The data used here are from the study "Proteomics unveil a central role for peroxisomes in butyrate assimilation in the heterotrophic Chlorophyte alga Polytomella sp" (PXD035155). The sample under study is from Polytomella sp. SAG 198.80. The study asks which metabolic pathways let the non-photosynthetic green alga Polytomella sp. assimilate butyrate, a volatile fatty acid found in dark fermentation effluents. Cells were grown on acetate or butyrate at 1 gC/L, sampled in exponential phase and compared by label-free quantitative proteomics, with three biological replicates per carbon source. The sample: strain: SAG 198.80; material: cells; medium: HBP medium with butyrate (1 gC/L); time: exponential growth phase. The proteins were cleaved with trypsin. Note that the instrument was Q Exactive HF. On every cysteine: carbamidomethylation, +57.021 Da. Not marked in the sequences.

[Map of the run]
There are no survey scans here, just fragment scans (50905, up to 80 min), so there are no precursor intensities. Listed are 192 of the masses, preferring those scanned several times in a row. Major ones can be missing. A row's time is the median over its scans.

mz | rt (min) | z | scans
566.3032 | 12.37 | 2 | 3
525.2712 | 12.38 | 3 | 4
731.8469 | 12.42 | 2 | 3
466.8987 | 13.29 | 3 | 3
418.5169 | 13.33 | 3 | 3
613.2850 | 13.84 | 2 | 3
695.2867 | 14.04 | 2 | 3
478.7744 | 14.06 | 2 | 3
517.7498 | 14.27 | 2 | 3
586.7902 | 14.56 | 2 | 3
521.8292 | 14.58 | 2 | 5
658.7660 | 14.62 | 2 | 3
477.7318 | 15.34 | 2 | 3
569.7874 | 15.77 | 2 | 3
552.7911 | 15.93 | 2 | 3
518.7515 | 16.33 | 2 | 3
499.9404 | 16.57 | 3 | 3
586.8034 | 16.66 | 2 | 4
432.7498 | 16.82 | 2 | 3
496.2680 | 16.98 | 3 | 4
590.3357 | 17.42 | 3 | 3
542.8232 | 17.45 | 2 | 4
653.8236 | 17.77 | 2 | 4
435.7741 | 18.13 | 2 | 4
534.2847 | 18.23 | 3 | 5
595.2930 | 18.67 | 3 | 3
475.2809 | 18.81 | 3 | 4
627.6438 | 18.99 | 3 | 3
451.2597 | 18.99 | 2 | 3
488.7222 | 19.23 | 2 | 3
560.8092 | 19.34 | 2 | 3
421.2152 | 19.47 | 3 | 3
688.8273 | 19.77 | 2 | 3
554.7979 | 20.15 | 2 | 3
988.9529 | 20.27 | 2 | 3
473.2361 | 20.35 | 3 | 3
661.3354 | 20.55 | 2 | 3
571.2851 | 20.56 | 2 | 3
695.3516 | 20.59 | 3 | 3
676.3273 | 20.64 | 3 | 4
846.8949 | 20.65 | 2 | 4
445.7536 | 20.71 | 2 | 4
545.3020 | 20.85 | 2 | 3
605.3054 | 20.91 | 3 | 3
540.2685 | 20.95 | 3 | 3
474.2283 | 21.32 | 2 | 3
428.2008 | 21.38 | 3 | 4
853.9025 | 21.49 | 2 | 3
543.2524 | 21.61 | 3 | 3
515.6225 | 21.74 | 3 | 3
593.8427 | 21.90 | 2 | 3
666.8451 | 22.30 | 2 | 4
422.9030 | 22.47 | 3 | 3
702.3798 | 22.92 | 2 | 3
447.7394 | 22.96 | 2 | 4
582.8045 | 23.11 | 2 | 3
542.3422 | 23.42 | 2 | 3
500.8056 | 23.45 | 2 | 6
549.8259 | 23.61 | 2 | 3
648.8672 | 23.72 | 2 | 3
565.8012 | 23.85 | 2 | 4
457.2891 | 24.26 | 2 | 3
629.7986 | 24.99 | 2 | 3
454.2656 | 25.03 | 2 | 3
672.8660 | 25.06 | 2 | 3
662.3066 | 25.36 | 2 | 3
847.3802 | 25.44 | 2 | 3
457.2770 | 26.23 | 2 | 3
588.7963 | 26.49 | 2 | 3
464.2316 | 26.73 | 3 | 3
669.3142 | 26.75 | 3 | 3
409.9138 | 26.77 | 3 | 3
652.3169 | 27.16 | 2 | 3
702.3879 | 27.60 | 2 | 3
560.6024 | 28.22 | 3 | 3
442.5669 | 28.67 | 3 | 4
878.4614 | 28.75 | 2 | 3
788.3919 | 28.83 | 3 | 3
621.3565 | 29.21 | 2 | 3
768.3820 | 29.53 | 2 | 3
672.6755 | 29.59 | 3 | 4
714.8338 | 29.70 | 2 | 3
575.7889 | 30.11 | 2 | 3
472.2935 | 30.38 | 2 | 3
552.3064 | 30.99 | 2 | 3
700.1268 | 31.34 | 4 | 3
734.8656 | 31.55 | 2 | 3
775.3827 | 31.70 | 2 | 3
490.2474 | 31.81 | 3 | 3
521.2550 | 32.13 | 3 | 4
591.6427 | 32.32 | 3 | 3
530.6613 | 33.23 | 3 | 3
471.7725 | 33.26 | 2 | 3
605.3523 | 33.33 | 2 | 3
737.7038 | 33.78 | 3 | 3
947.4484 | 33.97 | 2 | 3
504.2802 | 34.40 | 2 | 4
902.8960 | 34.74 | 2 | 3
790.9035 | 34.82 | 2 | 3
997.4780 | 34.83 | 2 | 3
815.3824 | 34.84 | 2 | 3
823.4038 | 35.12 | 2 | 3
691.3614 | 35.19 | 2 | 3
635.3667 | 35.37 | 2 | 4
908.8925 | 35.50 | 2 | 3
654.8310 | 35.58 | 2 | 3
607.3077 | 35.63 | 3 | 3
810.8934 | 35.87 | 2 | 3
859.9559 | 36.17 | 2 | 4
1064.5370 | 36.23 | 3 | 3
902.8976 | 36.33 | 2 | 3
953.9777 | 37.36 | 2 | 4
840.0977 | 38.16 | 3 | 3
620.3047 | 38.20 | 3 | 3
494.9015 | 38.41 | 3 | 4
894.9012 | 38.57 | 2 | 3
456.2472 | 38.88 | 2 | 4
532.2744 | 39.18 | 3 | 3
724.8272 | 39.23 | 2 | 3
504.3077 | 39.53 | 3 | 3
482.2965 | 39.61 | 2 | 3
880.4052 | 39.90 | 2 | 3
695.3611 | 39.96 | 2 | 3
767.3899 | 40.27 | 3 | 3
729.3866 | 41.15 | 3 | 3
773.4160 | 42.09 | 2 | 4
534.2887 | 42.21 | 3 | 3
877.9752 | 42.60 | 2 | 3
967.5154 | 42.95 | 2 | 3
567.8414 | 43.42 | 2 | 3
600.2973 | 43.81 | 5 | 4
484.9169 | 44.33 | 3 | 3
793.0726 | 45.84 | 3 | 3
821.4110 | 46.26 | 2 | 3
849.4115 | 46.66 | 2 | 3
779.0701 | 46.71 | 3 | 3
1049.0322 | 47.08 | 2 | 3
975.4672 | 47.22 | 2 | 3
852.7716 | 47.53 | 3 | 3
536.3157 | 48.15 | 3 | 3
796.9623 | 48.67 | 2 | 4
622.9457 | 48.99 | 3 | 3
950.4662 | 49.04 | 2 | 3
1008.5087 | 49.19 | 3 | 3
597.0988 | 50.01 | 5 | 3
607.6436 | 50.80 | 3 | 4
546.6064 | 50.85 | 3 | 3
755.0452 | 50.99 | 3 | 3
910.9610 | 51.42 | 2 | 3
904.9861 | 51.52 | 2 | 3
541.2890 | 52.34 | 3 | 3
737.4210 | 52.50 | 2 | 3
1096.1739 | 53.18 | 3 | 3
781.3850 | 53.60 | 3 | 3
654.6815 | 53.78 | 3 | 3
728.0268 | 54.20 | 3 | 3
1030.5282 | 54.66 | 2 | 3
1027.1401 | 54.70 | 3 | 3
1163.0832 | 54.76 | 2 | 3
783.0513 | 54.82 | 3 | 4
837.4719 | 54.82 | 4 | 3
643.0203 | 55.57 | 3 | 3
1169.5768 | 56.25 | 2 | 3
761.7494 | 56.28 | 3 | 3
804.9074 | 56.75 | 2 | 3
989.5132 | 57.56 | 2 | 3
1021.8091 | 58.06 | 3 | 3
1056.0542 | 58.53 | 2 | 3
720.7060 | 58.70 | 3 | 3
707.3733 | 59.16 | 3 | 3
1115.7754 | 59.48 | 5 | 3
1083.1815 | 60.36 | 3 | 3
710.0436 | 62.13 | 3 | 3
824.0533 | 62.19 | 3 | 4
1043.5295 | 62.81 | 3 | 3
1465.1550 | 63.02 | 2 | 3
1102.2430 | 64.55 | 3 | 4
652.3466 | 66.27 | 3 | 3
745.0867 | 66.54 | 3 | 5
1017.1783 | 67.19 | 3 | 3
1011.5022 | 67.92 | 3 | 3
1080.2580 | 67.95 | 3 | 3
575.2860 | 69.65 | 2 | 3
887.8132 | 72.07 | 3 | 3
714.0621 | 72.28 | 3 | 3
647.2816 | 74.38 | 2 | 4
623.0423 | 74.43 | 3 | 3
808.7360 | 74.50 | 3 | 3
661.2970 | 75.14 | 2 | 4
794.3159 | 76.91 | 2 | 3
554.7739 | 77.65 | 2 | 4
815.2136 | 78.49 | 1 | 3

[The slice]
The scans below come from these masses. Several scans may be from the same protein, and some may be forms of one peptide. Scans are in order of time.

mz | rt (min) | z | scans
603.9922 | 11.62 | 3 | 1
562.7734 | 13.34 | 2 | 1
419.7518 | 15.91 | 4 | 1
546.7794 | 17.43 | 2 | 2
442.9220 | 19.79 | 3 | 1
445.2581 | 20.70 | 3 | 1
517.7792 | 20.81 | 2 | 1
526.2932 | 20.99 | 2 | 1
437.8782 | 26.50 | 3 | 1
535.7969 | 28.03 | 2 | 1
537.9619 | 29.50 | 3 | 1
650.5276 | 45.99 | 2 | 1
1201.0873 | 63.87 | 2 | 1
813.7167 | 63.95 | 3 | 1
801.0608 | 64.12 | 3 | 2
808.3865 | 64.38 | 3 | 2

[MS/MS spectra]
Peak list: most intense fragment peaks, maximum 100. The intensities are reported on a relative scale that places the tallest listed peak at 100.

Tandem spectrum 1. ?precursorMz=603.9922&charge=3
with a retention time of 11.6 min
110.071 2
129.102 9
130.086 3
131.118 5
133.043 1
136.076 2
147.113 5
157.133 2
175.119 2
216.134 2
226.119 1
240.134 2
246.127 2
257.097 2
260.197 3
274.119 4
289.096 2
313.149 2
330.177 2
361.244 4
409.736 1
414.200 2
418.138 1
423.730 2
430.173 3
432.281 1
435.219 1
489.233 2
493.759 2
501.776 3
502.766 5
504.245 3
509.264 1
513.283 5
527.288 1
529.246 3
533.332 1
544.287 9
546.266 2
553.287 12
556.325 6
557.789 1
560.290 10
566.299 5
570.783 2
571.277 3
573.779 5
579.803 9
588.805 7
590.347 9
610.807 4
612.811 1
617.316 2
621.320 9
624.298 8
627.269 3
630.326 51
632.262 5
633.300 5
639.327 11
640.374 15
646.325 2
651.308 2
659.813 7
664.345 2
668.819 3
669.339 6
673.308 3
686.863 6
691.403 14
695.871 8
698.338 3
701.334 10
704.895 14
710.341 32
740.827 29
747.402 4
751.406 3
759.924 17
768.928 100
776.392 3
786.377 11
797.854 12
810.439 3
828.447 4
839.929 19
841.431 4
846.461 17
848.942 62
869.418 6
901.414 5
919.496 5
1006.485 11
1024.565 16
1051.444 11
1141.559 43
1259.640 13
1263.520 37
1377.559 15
First choice: unknown

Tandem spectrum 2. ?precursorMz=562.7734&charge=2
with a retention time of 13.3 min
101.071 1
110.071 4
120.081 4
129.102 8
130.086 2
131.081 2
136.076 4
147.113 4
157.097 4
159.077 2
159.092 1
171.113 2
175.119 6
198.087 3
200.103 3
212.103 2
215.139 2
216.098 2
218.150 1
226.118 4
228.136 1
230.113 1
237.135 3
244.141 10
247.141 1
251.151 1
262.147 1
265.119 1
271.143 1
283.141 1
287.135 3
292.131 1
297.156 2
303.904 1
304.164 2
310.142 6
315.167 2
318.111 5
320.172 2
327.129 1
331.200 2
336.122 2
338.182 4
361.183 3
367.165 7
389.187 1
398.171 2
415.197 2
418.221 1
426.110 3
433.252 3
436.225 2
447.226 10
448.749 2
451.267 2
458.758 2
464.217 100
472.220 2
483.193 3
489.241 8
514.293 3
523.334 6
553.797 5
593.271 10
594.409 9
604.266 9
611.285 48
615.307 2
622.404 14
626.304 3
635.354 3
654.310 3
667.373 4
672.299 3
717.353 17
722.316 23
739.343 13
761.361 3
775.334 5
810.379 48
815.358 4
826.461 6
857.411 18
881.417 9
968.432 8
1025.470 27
First choice: VGSAAQFPGM[Dioxidation]K
Confidence in the match: good, 90%
Source protein: ATP synthase subunit alpha (PPAR00522_LOCUS16928, A0A7S0V9Y1, Polytomella parva)
Annotation: 147.113 [y1], 310.142 [y2], 367.165 [y3], 464.217 [y4], 611.285 [y5], 739.343 [y6], 810.379 [y7], 881.417 [y8], 1025.470 [y10], 157.097 [b2], 315.167 [b4], 130.086 [y1-NH3], 292.131 [y2-H2O], 722.316 [y6-NH3], 226.118 [b3-H2O], 297.156 [b4-H2O], 129.102 [a2], 131.081 [int(SA-CO)], 159.077 [int(SA)], 198.087 [int(GSA-H2O)], 200.103 [int(AQ)], 212.103 [int(SAA-H2O)], 216.098 [int(GSA)], 230.113 [int(SAA)], 287.135 [int(GSAA)], 318.111 [int(PGM[Dioxidation])], 101.071 [immonium Q], 120.081 [immonium F]

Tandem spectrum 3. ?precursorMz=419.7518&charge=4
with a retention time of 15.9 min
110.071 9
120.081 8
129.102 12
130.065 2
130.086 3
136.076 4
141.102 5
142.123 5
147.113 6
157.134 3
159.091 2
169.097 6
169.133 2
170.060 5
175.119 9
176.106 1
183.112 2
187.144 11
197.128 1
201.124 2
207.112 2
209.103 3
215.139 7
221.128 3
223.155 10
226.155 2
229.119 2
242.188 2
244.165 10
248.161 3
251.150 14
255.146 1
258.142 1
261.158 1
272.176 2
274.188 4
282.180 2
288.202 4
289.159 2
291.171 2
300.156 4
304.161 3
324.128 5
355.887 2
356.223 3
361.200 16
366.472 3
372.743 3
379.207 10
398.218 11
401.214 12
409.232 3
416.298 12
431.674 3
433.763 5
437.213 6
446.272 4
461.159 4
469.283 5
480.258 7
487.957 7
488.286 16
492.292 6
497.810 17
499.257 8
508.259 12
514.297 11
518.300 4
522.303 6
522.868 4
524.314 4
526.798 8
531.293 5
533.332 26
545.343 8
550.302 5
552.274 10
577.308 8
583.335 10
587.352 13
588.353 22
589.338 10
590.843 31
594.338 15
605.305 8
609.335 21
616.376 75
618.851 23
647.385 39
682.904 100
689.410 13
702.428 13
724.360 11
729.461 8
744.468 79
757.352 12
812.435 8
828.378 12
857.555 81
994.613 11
First choice: ITPALDAHLKAELRK
Confidence in the match: firm, 99%
Source protein: ATP synthase subunit alpha (PPAR00522_LOCUS16928, A0A7S0V9Y1, Polytomella parva)
Annotation: 147.113 [y1], 416.298 [y3], 545.343 [y4], 616.376 [y5], 744.468 [y6], 372.743 [y6 2+], 857.555 [y7], 994.613 [y8], 497.810 [y8 2+], 533.332 [y9 2+], 355.887 [y9 3+], 590.843 [y10 2+], 647.385 [y11 2+], 682.904 [y12 2+], 487.957 [y13 3+], 215.139 [b2], 129.102 [y1-H2O], 130.086 [y1-NH3], 197.128 [b2-H2O], 401.214 [b8-H2O 2+], 522.303 [b10-NH3 2+], 187.144 [a2], 141.102 [int(PA-CO)], 169.097 [int(PA)], 201.124 [int(LD-CO)], 209.103 [int(AH)], 223.155 [int(HL-CO)], 229.119 [int(LD)], 242.188 [int(LK)], 251.150 [int(HL)], 282.180 [int(PAL)], 300.156 [int(ALD)], 324.128 [int(DAH)], 437.213 [int(LDAH)], 605.305 [int(PALDAH)], 110.071 [immonium H]

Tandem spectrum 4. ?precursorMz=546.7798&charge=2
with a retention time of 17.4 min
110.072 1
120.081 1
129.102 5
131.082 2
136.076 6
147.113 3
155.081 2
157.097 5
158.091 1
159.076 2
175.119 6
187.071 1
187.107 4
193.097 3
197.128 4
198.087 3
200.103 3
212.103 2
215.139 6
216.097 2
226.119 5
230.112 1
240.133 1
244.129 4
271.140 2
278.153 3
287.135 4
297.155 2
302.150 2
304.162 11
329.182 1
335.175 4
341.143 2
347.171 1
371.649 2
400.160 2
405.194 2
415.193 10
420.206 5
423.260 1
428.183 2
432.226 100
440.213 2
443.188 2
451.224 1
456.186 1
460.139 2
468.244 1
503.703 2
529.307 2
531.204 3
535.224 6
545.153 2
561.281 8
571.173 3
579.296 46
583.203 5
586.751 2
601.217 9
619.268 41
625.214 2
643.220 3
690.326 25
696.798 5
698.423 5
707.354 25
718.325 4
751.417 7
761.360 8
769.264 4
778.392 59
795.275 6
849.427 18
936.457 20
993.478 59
Compared with scan 2, the neutral mass is about 31.99 Da lighter. Recurring here: that scan's b2 and y1. Moved by the same mass: that scan's y2 to 278.153, y3 to 335.175, y4 to 432.226, y5 to 579.296, y6 to 707.354.
First choice: VGSAAQFPGMK
Confidence in the match: firm, 99%
Source protein: ATP synthase subunit alpha (PPAR00522_LOCUS16928, A0A7S0V9Y1, Polytomella parva)
Annotation: 147.113 [y1], 278.153 [y2], 335.175 [y3], 432.226 [y4], 579.296 [y5], 707.354 [y6], 778.392 [y7], 849.427 [y8], 936.457 [y9], 993.478 [y10], 157.097 [b2], 244.129 [b3], 690.326 [y6-NH3], 761.360 [y7-NH3], 226.119 [b3-H2O], 297.155 [b4-H2O], 129.102 [a2], 131.082 [int(SA-CO)], 155.081 [int(PG)], 159.076 [int(SA)], 198.087 [int(GSA-H2O)], 200.103 [int(AQ)], 212.103 [int(SAA-H2O)], 216.097 [int(GSA)], 230.112 [int(SAA)], 271.140 [int(AAQ)], 287.135 [int(GSAA)], 302.150 [int(FPG)], 347.171 [int(AQF)], 120.081 [immonium F]

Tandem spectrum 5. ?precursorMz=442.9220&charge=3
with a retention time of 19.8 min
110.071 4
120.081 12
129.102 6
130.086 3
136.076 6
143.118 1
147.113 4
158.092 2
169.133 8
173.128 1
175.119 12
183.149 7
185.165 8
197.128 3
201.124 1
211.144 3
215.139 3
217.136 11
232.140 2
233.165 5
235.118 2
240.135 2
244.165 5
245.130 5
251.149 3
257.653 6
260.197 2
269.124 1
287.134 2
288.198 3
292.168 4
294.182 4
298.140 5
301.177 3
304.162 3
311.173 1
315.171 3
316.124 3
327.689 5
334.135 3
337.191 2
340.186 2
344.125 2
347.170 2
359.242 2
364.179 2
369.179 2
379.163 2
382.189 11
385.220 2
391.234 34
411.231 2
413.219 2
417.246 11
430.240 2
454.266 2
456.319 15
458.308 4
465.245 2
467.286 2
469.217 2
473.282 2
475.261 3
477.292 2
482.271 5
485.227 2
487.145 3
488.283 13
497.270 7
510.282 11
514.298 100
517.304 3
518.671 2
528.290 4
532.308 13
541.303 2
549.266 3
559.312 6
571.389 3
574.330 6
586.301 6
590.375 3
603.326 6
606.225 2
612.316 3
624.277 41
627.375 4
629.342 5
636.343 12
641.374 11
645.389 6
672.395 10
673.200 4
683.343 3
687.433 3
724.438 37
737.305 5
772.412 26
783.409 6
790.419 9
First choice: QKQFAPIPIER
Confidence in the match: firm, 99%
Source protein: ATP synthase subunit alpha (PPAR00522_LOCUS16928, A0A7S0V9Y1, Polytomella parva)
Annotation: 175.119 [y1], 304.162 [y2], 417.246 [y3], 514.298 [y4], 257.653 [y4 2+], 724.438 [y6], 385.220 [b3], 603.326 [b5], 158.092 [y1-NH3], 287.134 [y2-NH3], 497.270 [y4-NH3], 240.135 [b2-NH3], 120.081 [b2-H2O 2+], 586.301 [b5-NH3], 340.186 [int(PIE)], 347.170 [int(QFA)]

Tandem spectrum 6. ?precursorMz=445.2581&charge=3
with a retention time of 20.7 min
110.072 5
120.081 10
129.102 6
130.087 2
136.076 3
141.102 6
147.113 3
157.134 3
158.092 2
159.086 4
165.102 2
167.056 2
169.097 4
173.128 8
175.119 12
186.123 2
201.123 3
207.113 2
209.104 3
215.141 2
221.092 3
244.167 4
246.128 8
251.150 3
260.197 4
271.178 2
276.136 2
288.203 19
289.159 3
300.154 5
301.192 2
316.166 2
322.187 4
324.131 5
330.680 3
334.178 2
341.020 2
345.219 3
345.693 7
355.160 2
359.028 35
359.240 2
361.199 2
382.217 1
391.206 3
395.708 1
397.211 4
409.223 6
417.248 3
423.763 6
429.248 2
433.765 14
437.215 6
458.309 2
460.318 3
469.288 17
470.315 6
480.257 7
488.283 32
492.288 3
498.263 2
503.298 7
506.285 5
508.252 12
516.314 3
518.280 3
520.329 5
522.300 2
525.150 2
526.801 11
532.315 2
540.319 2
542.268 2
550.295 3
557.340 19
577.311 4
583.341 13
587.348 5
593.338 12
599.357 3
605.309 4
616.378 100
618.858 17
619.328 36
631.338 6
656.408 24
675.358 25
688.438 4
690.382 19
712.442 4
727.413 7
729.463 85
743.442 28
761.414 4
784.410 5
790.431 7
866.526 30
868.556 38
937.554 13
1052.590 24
First choice: PALDAHLKAELR
Confidence in the match: firm, 99%
Source protein: ATP synthase subunit alpha (PPAR00522_LOCUS16928, A0A7S0V9Y1, Polytomella parva)
Annotation: 175.119 [y1], 288.203 [y2], 417.248 [y3], 488.283 [y4], 616.378 [y5], 729.463 [y6], 866.526 [y7], 433.765 [y7 2+], 937.554 [y8], 469.288 [y8 2+], 1052.590 [y9], 526.801 [y9 2+], 583.341 [y10 2+], 618.858 [y11 2+], 169.097 [b2], 397.211 [b4], 605.309 [b6], 158.092 [y1-NH3], 271.178 [y2-NH3], 599.357 [y5-NH3], 712.442 [y6-NH3], 518.280 [y9-NH3 2+], 141.102 [a2], 577.311 [a6], 209.104 [int(AH)], 251.150 [int(HL)], 300.154 [int(ALD)], 322.187 [int(AHL)], 324.131 [int(DAH)], 437.215 [int(LDAH)], 110.072 [immonium H]

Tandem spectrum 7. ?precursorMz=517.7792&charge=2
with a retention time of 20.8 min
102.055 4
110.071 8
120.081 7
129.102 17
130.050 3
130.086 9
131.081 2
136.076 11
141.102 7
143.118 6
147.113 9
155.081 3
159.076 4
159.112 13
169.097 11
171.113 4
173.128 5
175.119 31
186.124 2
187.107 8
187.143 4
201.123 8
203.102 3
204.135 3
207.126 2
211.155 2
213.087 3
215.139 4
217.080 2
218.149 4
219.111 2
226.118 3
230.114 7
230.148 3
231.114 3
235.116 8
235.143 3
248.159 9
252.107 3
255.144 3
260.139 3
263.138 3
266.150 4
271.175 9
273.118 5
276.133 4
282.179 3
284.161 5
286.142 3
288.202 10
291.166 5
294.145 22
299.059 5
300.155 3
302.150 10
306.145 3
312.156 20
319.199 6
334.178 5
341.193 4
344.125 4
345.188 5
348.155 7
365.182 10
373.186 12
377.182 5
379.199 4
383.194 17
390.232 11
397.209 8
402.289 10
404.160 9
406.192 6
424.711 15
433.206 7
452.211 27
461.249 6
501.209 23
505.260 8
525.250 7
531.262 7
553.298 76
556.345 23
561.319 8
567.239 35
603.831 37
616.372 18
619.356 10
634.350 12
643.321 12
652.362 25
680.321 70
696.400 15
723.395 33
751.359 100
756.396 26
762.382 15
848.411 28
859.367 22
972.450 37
First choice: [Gln->pyro-Glu]-QTVAVYAATK
Confidence in the match: firm, 99%
Source protein: ATP synthase subunit alpha (PPAR00522_LOCUS16928, A0A7S0V9Y1, Polytomella parva)
Annotation: 147.113 [y1], 248.159 [y2], 319.199 [y3], 390.232 [y4], 553.298 [y5], 652.362 [y6], 723.395 [y7], 213.087 [b2], 312.156 [b3], 383.194 [b4], 129.102 [y1-H2O], 130.086 [y1-NH3], 230.148 [y2-H2O], 634.350 [y6-H2O], 294.145 [b3-H2O], 365.182 [b4-H2O], 284.161 [a3], 306.145 [int(YAA)], 334.178 [int(AVY)], 136.076 [immonium Y]

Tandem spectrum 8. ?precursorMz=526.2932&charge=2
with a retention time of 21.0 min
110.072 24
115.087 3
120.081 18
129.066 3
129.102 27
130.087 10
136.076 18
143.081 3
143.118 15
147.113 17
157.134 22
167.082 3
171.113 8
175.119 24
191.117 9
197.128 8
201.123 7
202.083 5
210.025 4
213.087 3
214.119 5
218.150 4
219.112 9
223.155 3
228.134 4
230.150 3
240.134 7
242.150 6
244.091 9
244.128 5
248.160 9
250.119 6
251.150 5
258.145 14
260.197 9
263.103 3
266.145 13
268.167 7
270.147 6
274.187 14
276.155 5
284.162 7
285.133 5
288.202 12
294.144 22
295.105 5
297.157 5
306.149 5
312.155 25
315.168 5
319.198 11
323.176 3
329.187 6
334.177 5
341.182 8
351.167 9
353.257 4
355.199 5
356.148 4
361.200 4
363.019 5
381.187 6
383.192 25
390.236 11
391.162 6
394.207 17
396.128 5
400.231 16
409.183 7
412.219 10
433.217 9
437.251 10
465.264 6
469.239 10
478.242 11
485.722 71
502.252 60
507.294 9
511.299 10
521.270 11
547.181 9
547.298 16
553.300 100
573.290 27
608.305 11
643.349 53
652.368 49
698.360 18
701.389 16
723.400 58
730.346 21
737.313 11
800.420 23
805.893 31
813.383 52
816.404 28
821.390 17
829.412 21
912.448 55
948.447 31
Relative to scan 7, the neutral mass is about 17.03 Da heavier. Recurring here: scan 7's y1, y2, y3, y4, y5, y6 and y7.
First choice: QTVAVYAATK
Confidence in the match: firm, 99%
Source protein: ATP synthase subunit alpha (PPAR00522_LOCUS16928, A0A7S0V9Y1, Polytomella parva)
Annotation: 147.113 [y1], 248.160 [y2], 319.198 [y3], 390.236 [y4], 553.300 [y5], 652.368 [y6], 723.400 [y7], 129.102 [y1-H2O], 130.087 [y1-NH3], 230.150 [y2-H2O], 213.087 [b2-NH3], 312.155 [b3-NH3], 383.192 [b4-NH3], 244.128 [int(AAT)], 334.177 [int(AVY)], 136.076 [immonium Y]

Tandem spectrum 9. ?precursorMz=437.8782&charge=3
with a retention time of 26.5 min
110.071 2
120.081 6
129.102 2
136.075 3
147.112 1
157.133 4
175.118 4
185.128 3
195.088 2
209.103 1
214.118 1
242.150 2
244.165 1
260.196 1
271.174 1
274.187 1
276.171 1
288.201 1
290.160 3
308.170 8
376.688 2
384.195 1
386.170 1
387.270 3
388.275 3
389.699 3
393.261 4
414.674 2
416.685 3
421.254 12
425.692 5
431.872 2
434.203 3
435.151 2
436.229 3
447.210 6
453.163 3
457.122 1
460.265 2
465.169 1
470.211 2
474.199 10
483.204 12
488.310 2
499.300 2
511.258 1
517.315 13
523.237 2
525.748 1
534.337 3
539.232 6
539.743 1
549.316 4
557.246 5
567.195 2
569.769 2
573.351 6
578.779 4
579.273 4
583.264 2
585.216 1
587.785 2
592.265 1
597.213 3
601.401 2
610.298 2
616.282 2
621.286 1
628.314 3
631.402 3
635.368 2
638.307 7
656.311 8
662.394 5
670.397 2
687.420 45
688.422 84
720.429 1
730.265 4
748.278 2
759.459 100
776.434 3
First choice: HGLIIYDDLSK and a calcium ion in place of two protons (+37.947 Da), position not fixed by the fragments
Confidence in the match: good, 90%
Source protein: ATP synthase subunit alpha (PPAR00522_LOCUS16928, A0A7S0V9Y1, Polytomella parva)
Annotation: 147.112 [y1], 587.785 [y10 2+], 195.088 [b2], 308.170 [b3], 421.254 [b4], 534.337 [b5], 425.692 [b7 2+], 483.204 [b8 2+], 539.743 [b9 2+], 583.264 [b10 2+], 129.102 [y1-H2O], 597.213 [y5-H2O], 578.779 [y10-H2O 2+], 579.273 [y10-NH3 2+], 290.160 [b3-H2O], 416.685 [b7-H2O 2+], 474.199 [b8-H2O 2+], 393.261 [a4], 431.872 [p-H2O 3+], 656.311 [p 2+], 110.071 [immonium H], 136.075 [immonium Y]

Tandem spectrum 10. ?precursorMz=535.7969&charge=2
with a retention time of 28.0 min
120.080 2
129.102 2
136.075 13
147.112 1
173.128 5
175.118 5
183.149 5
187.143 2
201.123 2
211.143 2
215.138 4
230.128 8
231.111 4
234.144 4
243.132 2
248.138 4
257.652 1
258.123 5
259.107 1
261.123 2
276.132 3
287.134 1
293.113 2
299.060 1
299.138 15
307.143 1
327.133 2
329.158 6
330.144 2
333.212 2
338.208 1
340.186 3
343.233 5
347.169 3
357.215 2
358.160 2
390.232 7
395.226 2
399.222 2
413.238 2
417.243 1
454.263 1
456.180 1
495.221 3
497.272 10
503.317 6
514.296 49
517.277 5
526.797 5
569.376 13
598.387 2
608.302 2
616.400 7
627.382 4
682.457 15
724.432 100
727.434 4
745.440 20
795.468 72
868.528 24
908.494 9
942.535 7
Compared with scan 5, the neutral mass is about 256.16 Da lighter. Recurring here: scan 5's y1, y3, y4, y4 2+ and y6. Moved by the same mass: that scan's b5 to 347.169 (b3 here).
First choice: QFAPIPIER
Confidence in the match: good, 90%
Source protein: ATP synthase subunit alpha (PPAR00522_LOCUS16928, A0A7S0V9Y1, Polytomella parva)
Annotation: 175.118 [y1], 417.243 [y3], 514.296 [y4], 257.652 [y4 2+], 627.382 [y5], 724.432 [y6], 795.468 [y7], 942.535 [y8], 276.132 [b2], 347.169 [b3], 287.134 [y2-NH3], 497.272 [y4-NH3], 258.123 [b2-H2O], 259.107 [b2-NH3], 329.158 [b3-H2O], 330.144 [b3-NH3], 248.138 [a2], 526.797 [p-H2O 2+], 183.149 [int(PI-CO)], 211.143 [int(PI)], 215.138 [int(IE-CO)], 243.132 [int(IE)], 340.186 [int(PIE)], 120.080 [immonium F]
Apparently also in the isolation window: YYELLGVSK/2 at m/z 536.29, with 147.112 [y1], 234.144 [y2], 327.133 [b2], 333.212 [y3], 390.232 [y4], 503.317 [y5], 616.400 [y6], 745.440 [y7]

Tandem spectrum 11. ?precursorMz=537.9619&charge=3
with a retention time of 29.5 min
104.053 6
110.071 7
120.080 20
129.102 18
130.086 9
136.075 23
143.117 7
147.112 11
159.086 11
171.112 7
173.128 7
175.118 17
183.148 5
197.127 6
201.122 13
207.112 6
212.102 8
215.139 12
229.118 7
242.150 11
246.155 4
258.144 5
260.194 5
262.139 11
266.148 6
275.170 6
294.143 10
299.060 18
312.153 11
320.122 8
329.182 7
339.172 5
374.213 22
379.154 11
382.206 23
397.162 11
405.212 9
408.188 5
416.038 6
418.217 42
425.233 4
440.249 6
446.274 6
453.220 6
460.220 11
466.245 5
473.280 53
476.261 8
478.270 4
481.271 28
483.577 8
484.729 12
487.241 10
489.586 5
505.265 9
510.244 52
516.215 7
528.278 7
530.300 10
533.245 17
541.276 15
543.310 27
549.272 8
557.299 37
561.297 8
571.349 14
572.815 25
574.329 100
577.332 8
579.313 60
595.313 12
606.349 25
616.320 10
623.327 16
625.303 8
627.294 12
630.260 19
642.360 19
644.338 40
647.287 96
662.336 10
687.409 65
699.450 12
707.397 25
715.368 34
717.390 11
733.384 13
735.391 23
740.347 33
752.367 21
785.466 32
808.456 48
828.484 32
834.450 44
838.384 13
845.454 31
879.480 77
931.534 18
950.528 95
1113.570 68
Against scan 8, the neutral mass is about 560.29 Da heavier. Recurring here: scan 8's y1. Moved by the same mass: scan 8's y2 to 808.456 (y7 here), y4 to 950.528 (y9 here).
First choice: QTVAVYAATKGFLDK
Confidence in the match: firm, 99%
Source protein: ATP synthase subunit alpha (PPAR00522_LOCUS16928, A0A7S0V9Y1, Polytomella parva)
Annotation: 147.112 [y1], 262.139 [y2], 579.313 [y5], 808.456 [y7], 440.249 [y8 2+], 950.528 [y9], 557.299 [y10 2+], 642.360 [y12 2+], 329.182 [b3], 733.384 [b7], 129.102 [y1-H2O], 130.086 [y1-NH3], 505.265 [y4-NH3], 561.297 [y5-H2O], 212.102 [b2-H2O], 312.153 [b3-NH3], 382.206 [b4-H2O], 481.271 [b5-H2O], 644.338 [b6-H2O], 715.368 [b7-H2O], 405.212 [int(AVYA)], 446.274 [int(KGFL)], 120.080 [immonium F], 136.075 [immonium Y]
Apparently also in the isolation window: HMQIIETINDGWR/3 at m/z 538.27, with 175.118 [y1], 397.162 [b3], 418.217 [y3], 533.245 [y4], 623.327 [b5], 647.287 [y5]

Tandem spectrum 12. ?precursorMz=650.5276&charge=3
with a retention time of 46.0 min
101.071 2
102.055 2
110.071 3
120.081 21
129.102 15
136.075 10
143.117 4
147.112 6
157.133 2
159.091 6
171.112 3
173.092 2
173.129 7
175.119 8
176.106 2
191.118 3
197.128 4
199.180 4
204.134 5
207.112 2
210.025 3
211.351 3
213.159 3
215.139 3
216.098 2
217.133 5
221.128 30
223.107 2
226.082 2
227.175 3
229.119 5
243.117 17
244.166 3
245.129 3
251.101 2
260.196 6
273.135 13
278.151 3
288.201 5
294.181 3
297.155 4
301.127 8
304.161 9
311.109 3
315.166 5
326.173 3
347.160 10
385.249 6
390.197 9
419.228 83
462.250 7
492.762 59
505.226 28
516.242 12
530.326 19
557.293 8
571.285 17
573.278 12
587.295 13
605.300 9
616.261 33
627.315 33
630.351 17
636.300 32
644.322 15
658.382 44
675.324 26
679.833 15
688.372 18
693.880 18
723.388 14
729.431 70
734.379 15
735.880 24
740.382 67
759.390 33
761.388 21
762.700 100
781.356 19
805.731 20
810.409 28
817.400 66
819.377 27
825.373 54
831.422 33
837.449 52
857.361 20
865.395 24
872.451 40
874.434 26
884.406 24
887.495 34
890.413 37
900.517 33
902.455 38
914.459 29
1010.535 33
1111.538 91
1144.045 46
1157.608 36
First choice: none found

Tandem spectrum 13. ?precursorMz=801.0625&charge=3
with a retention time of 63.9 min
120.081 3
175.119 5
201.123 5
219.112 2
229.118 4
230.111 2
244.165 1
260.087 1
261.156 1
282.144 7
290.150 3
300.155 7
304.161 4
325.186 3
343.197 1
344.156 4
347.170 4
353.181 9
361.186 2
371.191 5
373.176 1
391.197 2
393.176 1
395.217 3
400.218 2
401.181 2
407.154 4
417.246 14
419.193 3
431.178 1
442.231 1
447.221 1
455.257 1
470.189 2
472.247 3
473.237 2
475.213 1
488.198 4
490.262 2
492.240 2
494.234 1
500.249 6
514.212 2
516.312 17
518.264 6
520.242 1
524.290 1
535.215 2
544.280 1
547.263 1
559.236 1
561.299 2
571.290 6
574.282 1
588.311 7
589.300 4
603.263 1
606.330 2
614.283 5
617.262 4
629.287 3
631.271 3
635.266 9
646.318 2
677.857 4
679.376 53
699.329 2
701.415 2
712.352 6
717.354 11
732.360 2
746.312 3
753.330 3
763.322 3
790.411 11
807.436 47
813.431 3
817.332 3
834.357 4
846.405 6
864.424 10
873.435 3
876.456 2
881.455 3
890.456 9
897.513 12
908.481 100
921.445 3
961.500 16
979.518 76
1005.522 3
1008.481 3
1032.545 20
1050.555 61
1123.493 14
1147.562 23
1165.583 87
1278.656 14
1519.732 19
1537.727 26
First choice: EVAAFAQFGSDLDAATQYVLER
Confidence in the match: firm, 99%
Source protein: ATP synthase subunit alpha (PPAR00522_LOCUS16928, A0A7S0V9Y1, Polytomella parva)
Annotation: 175.119 [y1], 304.161 [y2], 417.246 [y3], 516.312 [y4], 679.376 [y5], 807.436 [y6], 908.481 [y7], 979.518 [y8], 490.262 [y8 2+], 1050.555 [y9], 1165.583 [y10], 1278.656 [y11], 229.118 [b2], 300.155 [b3], 371.191 [b4], 518.264 [b5], 589.300 [b6], 717.354 [b7], 864.424 [b8], 921.445 [b9], 1008.481 [b10], 1123.493 [b11], 400.218 [y3-NH3], 790.411 [y6-NH3], 395.217 [y6-H2O 2+], 961.500 [y8-H2O], 1032.545 [y9-H2O], 1147.562 [y10-H2O], 1519.732 [y14-H2O], 282.144 [b3-H2O], 353.181 [b4-H2O], 500.249 [b5-H2O], 571.290 [b6-H2O], 846.405 [b8-H2O], 201.123 [a2], 343.197 [a4], 561.299 [a6], 219.112 [int(AF)], 230.111 [int(TQ)], 260.087 [int(GSD)], 290.150 [int(AAF)], 347.170 [int(FAQ)], 361.186 [int(AAFA)], 391.197 [int(QYV)], 393.176 [int(TQY)], 407.154 [int(FGSD)], 431.178 [int(SDLD)], 492.240 [int(TQYV)], 120.081 [immonium F]

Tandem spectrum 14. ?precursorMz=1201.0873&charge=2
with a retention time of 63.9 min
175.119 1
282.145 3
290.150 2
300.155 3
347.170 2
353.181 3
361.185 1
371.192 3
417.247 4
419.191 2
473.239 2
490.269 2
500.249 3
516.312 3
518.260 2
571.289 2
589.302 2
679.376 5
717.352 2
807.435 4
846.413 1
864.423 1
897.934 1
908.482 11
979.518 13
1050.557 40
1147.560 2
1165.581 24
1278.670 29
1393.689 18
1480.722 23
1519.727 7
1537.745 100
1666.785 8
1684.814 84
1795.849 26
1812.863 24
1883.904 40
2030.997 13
The same neutral mass as scan 13, at another charge and at about the same time. Recurring here: scan 13's y4, y5, y6, y7, y8, y9, y10 and y11.
First choice: EVAAFAQFGSDLDAATQYVLER
Confidence in the match: firm, 99%
Source protein: ATP synthase subunit alpha (PPAR00522_LOCUS16928, A0A7S0V9Y1, Polytomella parva)
Annotation: 175.119 [y1], 417.247 [y3], 516.312 [y4], 679.376 [y5], 807.435 [y6], 908.482 [y7], 979.518 [y8], 1050.557 [y9], 1165.581 [y10], 1278.670 [y11], 1393.689 [y12], 1480.722 [y13], 1537.745 [y14], 1684.814 [y15], 1812.863 [y16], 1883.904 [y17], 300.155 [b3], 371.192 [b4], 518.260 [b5], 589.302 [b6], 717.352 [b7], 864.423 [b8], 1519.727 [y14-H2O], 1795.849 [y16-NH3], 897.934 [y16-H2O 2+], 282.145 [b3-H2O], 353.181 [b4-H2O], 500.249 [b5-H2O], 571.289 [b6-H2O], 846.413 [b8-H2O], 490.269 [a5], 290.150 [int(AAF)], 347.170 [int(FAQ)], 361.185 [int(AAFA)]

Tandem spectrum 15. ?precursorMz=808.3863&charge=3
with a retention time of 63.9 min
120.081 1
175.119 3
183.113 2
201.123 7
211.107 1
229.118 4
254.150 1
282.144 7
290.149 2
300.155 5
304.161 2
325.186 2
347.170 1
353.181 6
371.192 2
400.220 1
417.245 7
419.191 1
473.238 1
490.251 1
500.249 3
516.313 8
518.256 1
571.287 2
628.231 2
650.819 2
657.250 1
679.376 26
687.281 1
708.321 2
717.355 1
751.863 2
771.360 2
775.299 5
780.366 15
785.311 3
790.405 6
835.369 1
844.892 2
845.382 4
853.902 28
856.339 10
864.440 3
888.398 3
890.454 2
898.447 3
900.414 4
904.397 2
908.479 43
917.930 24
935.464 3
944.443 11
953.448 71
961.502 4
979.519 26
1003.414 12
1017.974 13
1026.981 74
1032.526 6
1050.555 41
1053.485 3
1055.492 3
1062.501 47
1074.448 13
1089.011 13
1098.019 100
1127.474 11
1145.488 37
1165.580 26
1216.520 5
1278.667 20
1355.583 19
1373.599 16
Compared with scan 13, this peptide measures about 21.97 Da heavier. Shared peaks include scan 13's y3, y4, y5, y7, y8, y9, y10 and y11. Moved by the same mass: scan 13's b11 to 1145.488.
First choice: EVAAFAQFGSDLDAATQYVLER and a sodium ion in place of a proton (+21.982 Da), position not fixed by the fragments
Confidence in the match: good, 90%
Source protein: ATP synthase subunit alpha (PPAR00522_LOCUS16928, A0A7S0V9Y1, Polytomella parva)
Annotation: 175.119 [y1], 304.161 [y2], 417.245 [y3], 516.313 [y4], 679.376 [y5], 908.479 [y7], 979.519 [y8], 1050.555 [y9], 1165.580 [y10], 1278.667 [y11], 751.863 [y13 2+], 780.366 [y14 2+], 853.902 [y15 2+], 917.930 [y16 2+], 953.448 [y17 2+], 1026.981 [y18 2+], 1062.501 [y19 2+], 1098.019 [y20 2+], 229.118 [b2], 300.155 [b3], 371.192 [b4], 518.256 [b5], 717.355 [b7], 1145.488 [b11], 1373.599 [b13], 400.220 [y3-NH3], 790.405 [y6-NH3], 961.502 [y8-H2O], 771.360 [y14-H2O 2+], 844.892 [y15-H2O 2+], 845.382 [y15-NH3 2+], 944.443 [y17-H2O 2+], 1017.974 [y18-H2O 2+], 1089.011 [y20-H2O 2+], 211.107 [b2-H2O], 282.144 [b3-H2O], 353.181 [b4-H2O], 500.249 [b5-H2O], 571.287 [b6-H2O], 1127.474 [b11-H2O], 1355.583 [b13-H2O], 201.123 [a2], 290.149 [int(AAF)], 347.170 [int(FAQ)], 120.081 [immonium F]

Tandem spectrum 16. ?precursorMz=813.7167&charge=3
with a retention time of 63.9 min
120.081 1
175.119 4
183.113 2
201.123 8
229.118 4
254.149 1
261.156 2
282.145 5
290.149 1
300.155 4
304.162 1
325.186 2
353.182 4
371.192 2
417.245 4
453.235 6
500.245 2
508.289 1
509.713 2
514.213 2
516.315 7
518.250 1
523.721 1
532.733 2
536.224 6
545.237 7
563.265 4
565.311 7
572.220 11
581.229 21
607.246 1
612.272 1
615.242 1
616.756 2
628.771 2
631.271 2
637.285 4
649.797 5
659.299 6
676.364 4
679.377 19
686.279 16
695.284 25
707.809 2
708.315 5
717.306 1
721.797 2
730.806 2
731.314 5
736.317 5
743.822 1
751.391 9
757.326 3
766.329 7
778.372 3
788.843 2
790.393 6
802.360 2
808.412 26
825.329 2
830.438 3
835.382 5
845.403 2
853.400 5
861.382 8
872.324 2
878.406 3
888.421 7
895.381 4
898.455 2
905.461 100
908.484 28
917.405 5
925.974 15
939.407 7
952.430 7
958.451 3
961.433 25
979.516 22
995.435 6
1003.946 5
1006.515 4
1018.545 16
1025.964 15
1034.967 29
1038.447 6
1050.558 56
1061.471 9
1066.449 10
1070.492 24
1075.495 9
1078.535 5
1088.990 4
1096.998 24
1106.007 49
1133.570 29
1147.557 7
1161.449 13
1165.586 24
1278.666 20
Against scan 13, this peptide measures about 37.96 Da heavier. Shared peaks include that scan's y3, y4, y5, y7, y8, y9, y10 and y11.
First choice: EVAAFAQFGSDLDAATQYVLER with a potassium ion in place of a proton (+37.956 Da); the site is not settled
Confidence in the match: good, 90%
Source protein: ATP synthase subunit alpha (PPAR00522_LOCUS16928, A0A7S0V9Y1, Polytomella parva)
Annotation: 175.119 [y1], 304.162 [y2], 417.245 [y3], 516.315 [y4], 679.377 [y5], 908.484 [y7], 979.516 [y8], 1050.558 [y9], 1165.586 [y10], 1278.666 [y11], 961.433 [y17 2+], 1034.967 [y18 2+], 1070.492 [y19 2+], 1106.007 [y20 2+], 229.118 [b2], 300.155 [b3], 371.192 [b4], 707.809 [y12-NH3 2+], 917.405 [y16-NH3 2+], 952.430 [y17-H2O 2+], 1025.964 [y18-H2O 2+], 1096.998 [y20-H2O 2+], 282.145 [b3-H2O], 353.182 [b4-H2O], 500.245 [b5-H2O], 201.123 [a2], 290.149 [int(AAF)], 120.081 [immonium F]

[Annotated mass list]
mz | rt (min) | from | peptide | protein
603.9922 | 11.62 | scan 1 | unknown | -
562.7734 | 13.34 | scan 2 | VGSAAQFPGM[Dioxidation]K | ATP synthase subunit alpha (A0A7S0V9Y1)
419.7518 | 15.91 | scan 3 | ITPALDAHLKAELRK | ATP synthase subunit alpha (A0A7S0V9Y1)
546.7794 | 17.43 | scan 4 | VGSAAQFPGMK | ATP synthase subunit alpha (A0A7S0V9Y1)
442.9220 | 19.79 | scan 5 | QKQFAPIPIER | ATP synthase subunit alpha (A0A7S0V9Y1)
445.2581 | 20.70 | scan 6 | PALDAHLKAELR | ATP synthase subunit alpha (A0A7S0V9Y1)
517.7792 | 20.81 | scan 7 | [Gln->pyro-Glu]-QTVAVYAATK | ATP synthase subunit alpha (A0A7S0V9Y1)
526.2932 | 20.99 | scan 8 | QTVAVYAATK | ATP synthase subunit alpha (A0A7S0V9Y1)
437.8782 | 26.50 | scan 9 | HGLIIYDDLSK plus a calcium ion in place of two protons (+37.947 Da), site not determined | ATP synthase subunit alpha (A0A7S0V9Y1)
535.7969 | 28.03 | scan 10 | QFAPIPIER | ATP synthase subunit alpha (A0A7S0V9Y1)
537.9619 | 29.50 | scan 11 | QTVAVYAATKGFLDK | ATP synthase subunit alpha (A0A7S0V9Y1)
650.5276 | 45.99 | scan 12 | unknown | -
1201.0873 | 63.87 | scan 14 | EVAAFAQFGSDLDAATQYVLER | ATP synthase subunit alpha (A0A7S0V9Y1)
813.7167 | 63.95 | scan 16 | EVAAFAQFGSDLDAATQYVLER plus a potassium ion in place of a proton (+37.956 Da), site not determined | ATP synthase subunit alpha (A0A7S0V9Y1)
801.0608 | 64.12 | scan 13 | EVAAFAQFGSDLDAATQYVLER | ATP synthase subunit alpha (A0A7S0V9Y1)
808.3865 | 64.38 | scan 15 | EVAAFAQFGSDLDAATQYVLER + a sodium ion in place of a proton (+21.982 Da) (site open) | ATP synthase subunit alpha (A0A7S0V9Y1)

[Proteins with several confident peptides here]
- Scans 2, 3, 4, 5, 6, 7, 8, 9, 10, 11, 13, 14, 15 and 16: 9 peptides of ATP synthase subunit alpha (PPAR00522_LOCUS16928, A0A7S0V9Y1, Polytomella parva). These scans cover residues 319-329, 430-440, 455-476, 486-511 and 542-556 of its 562 residues.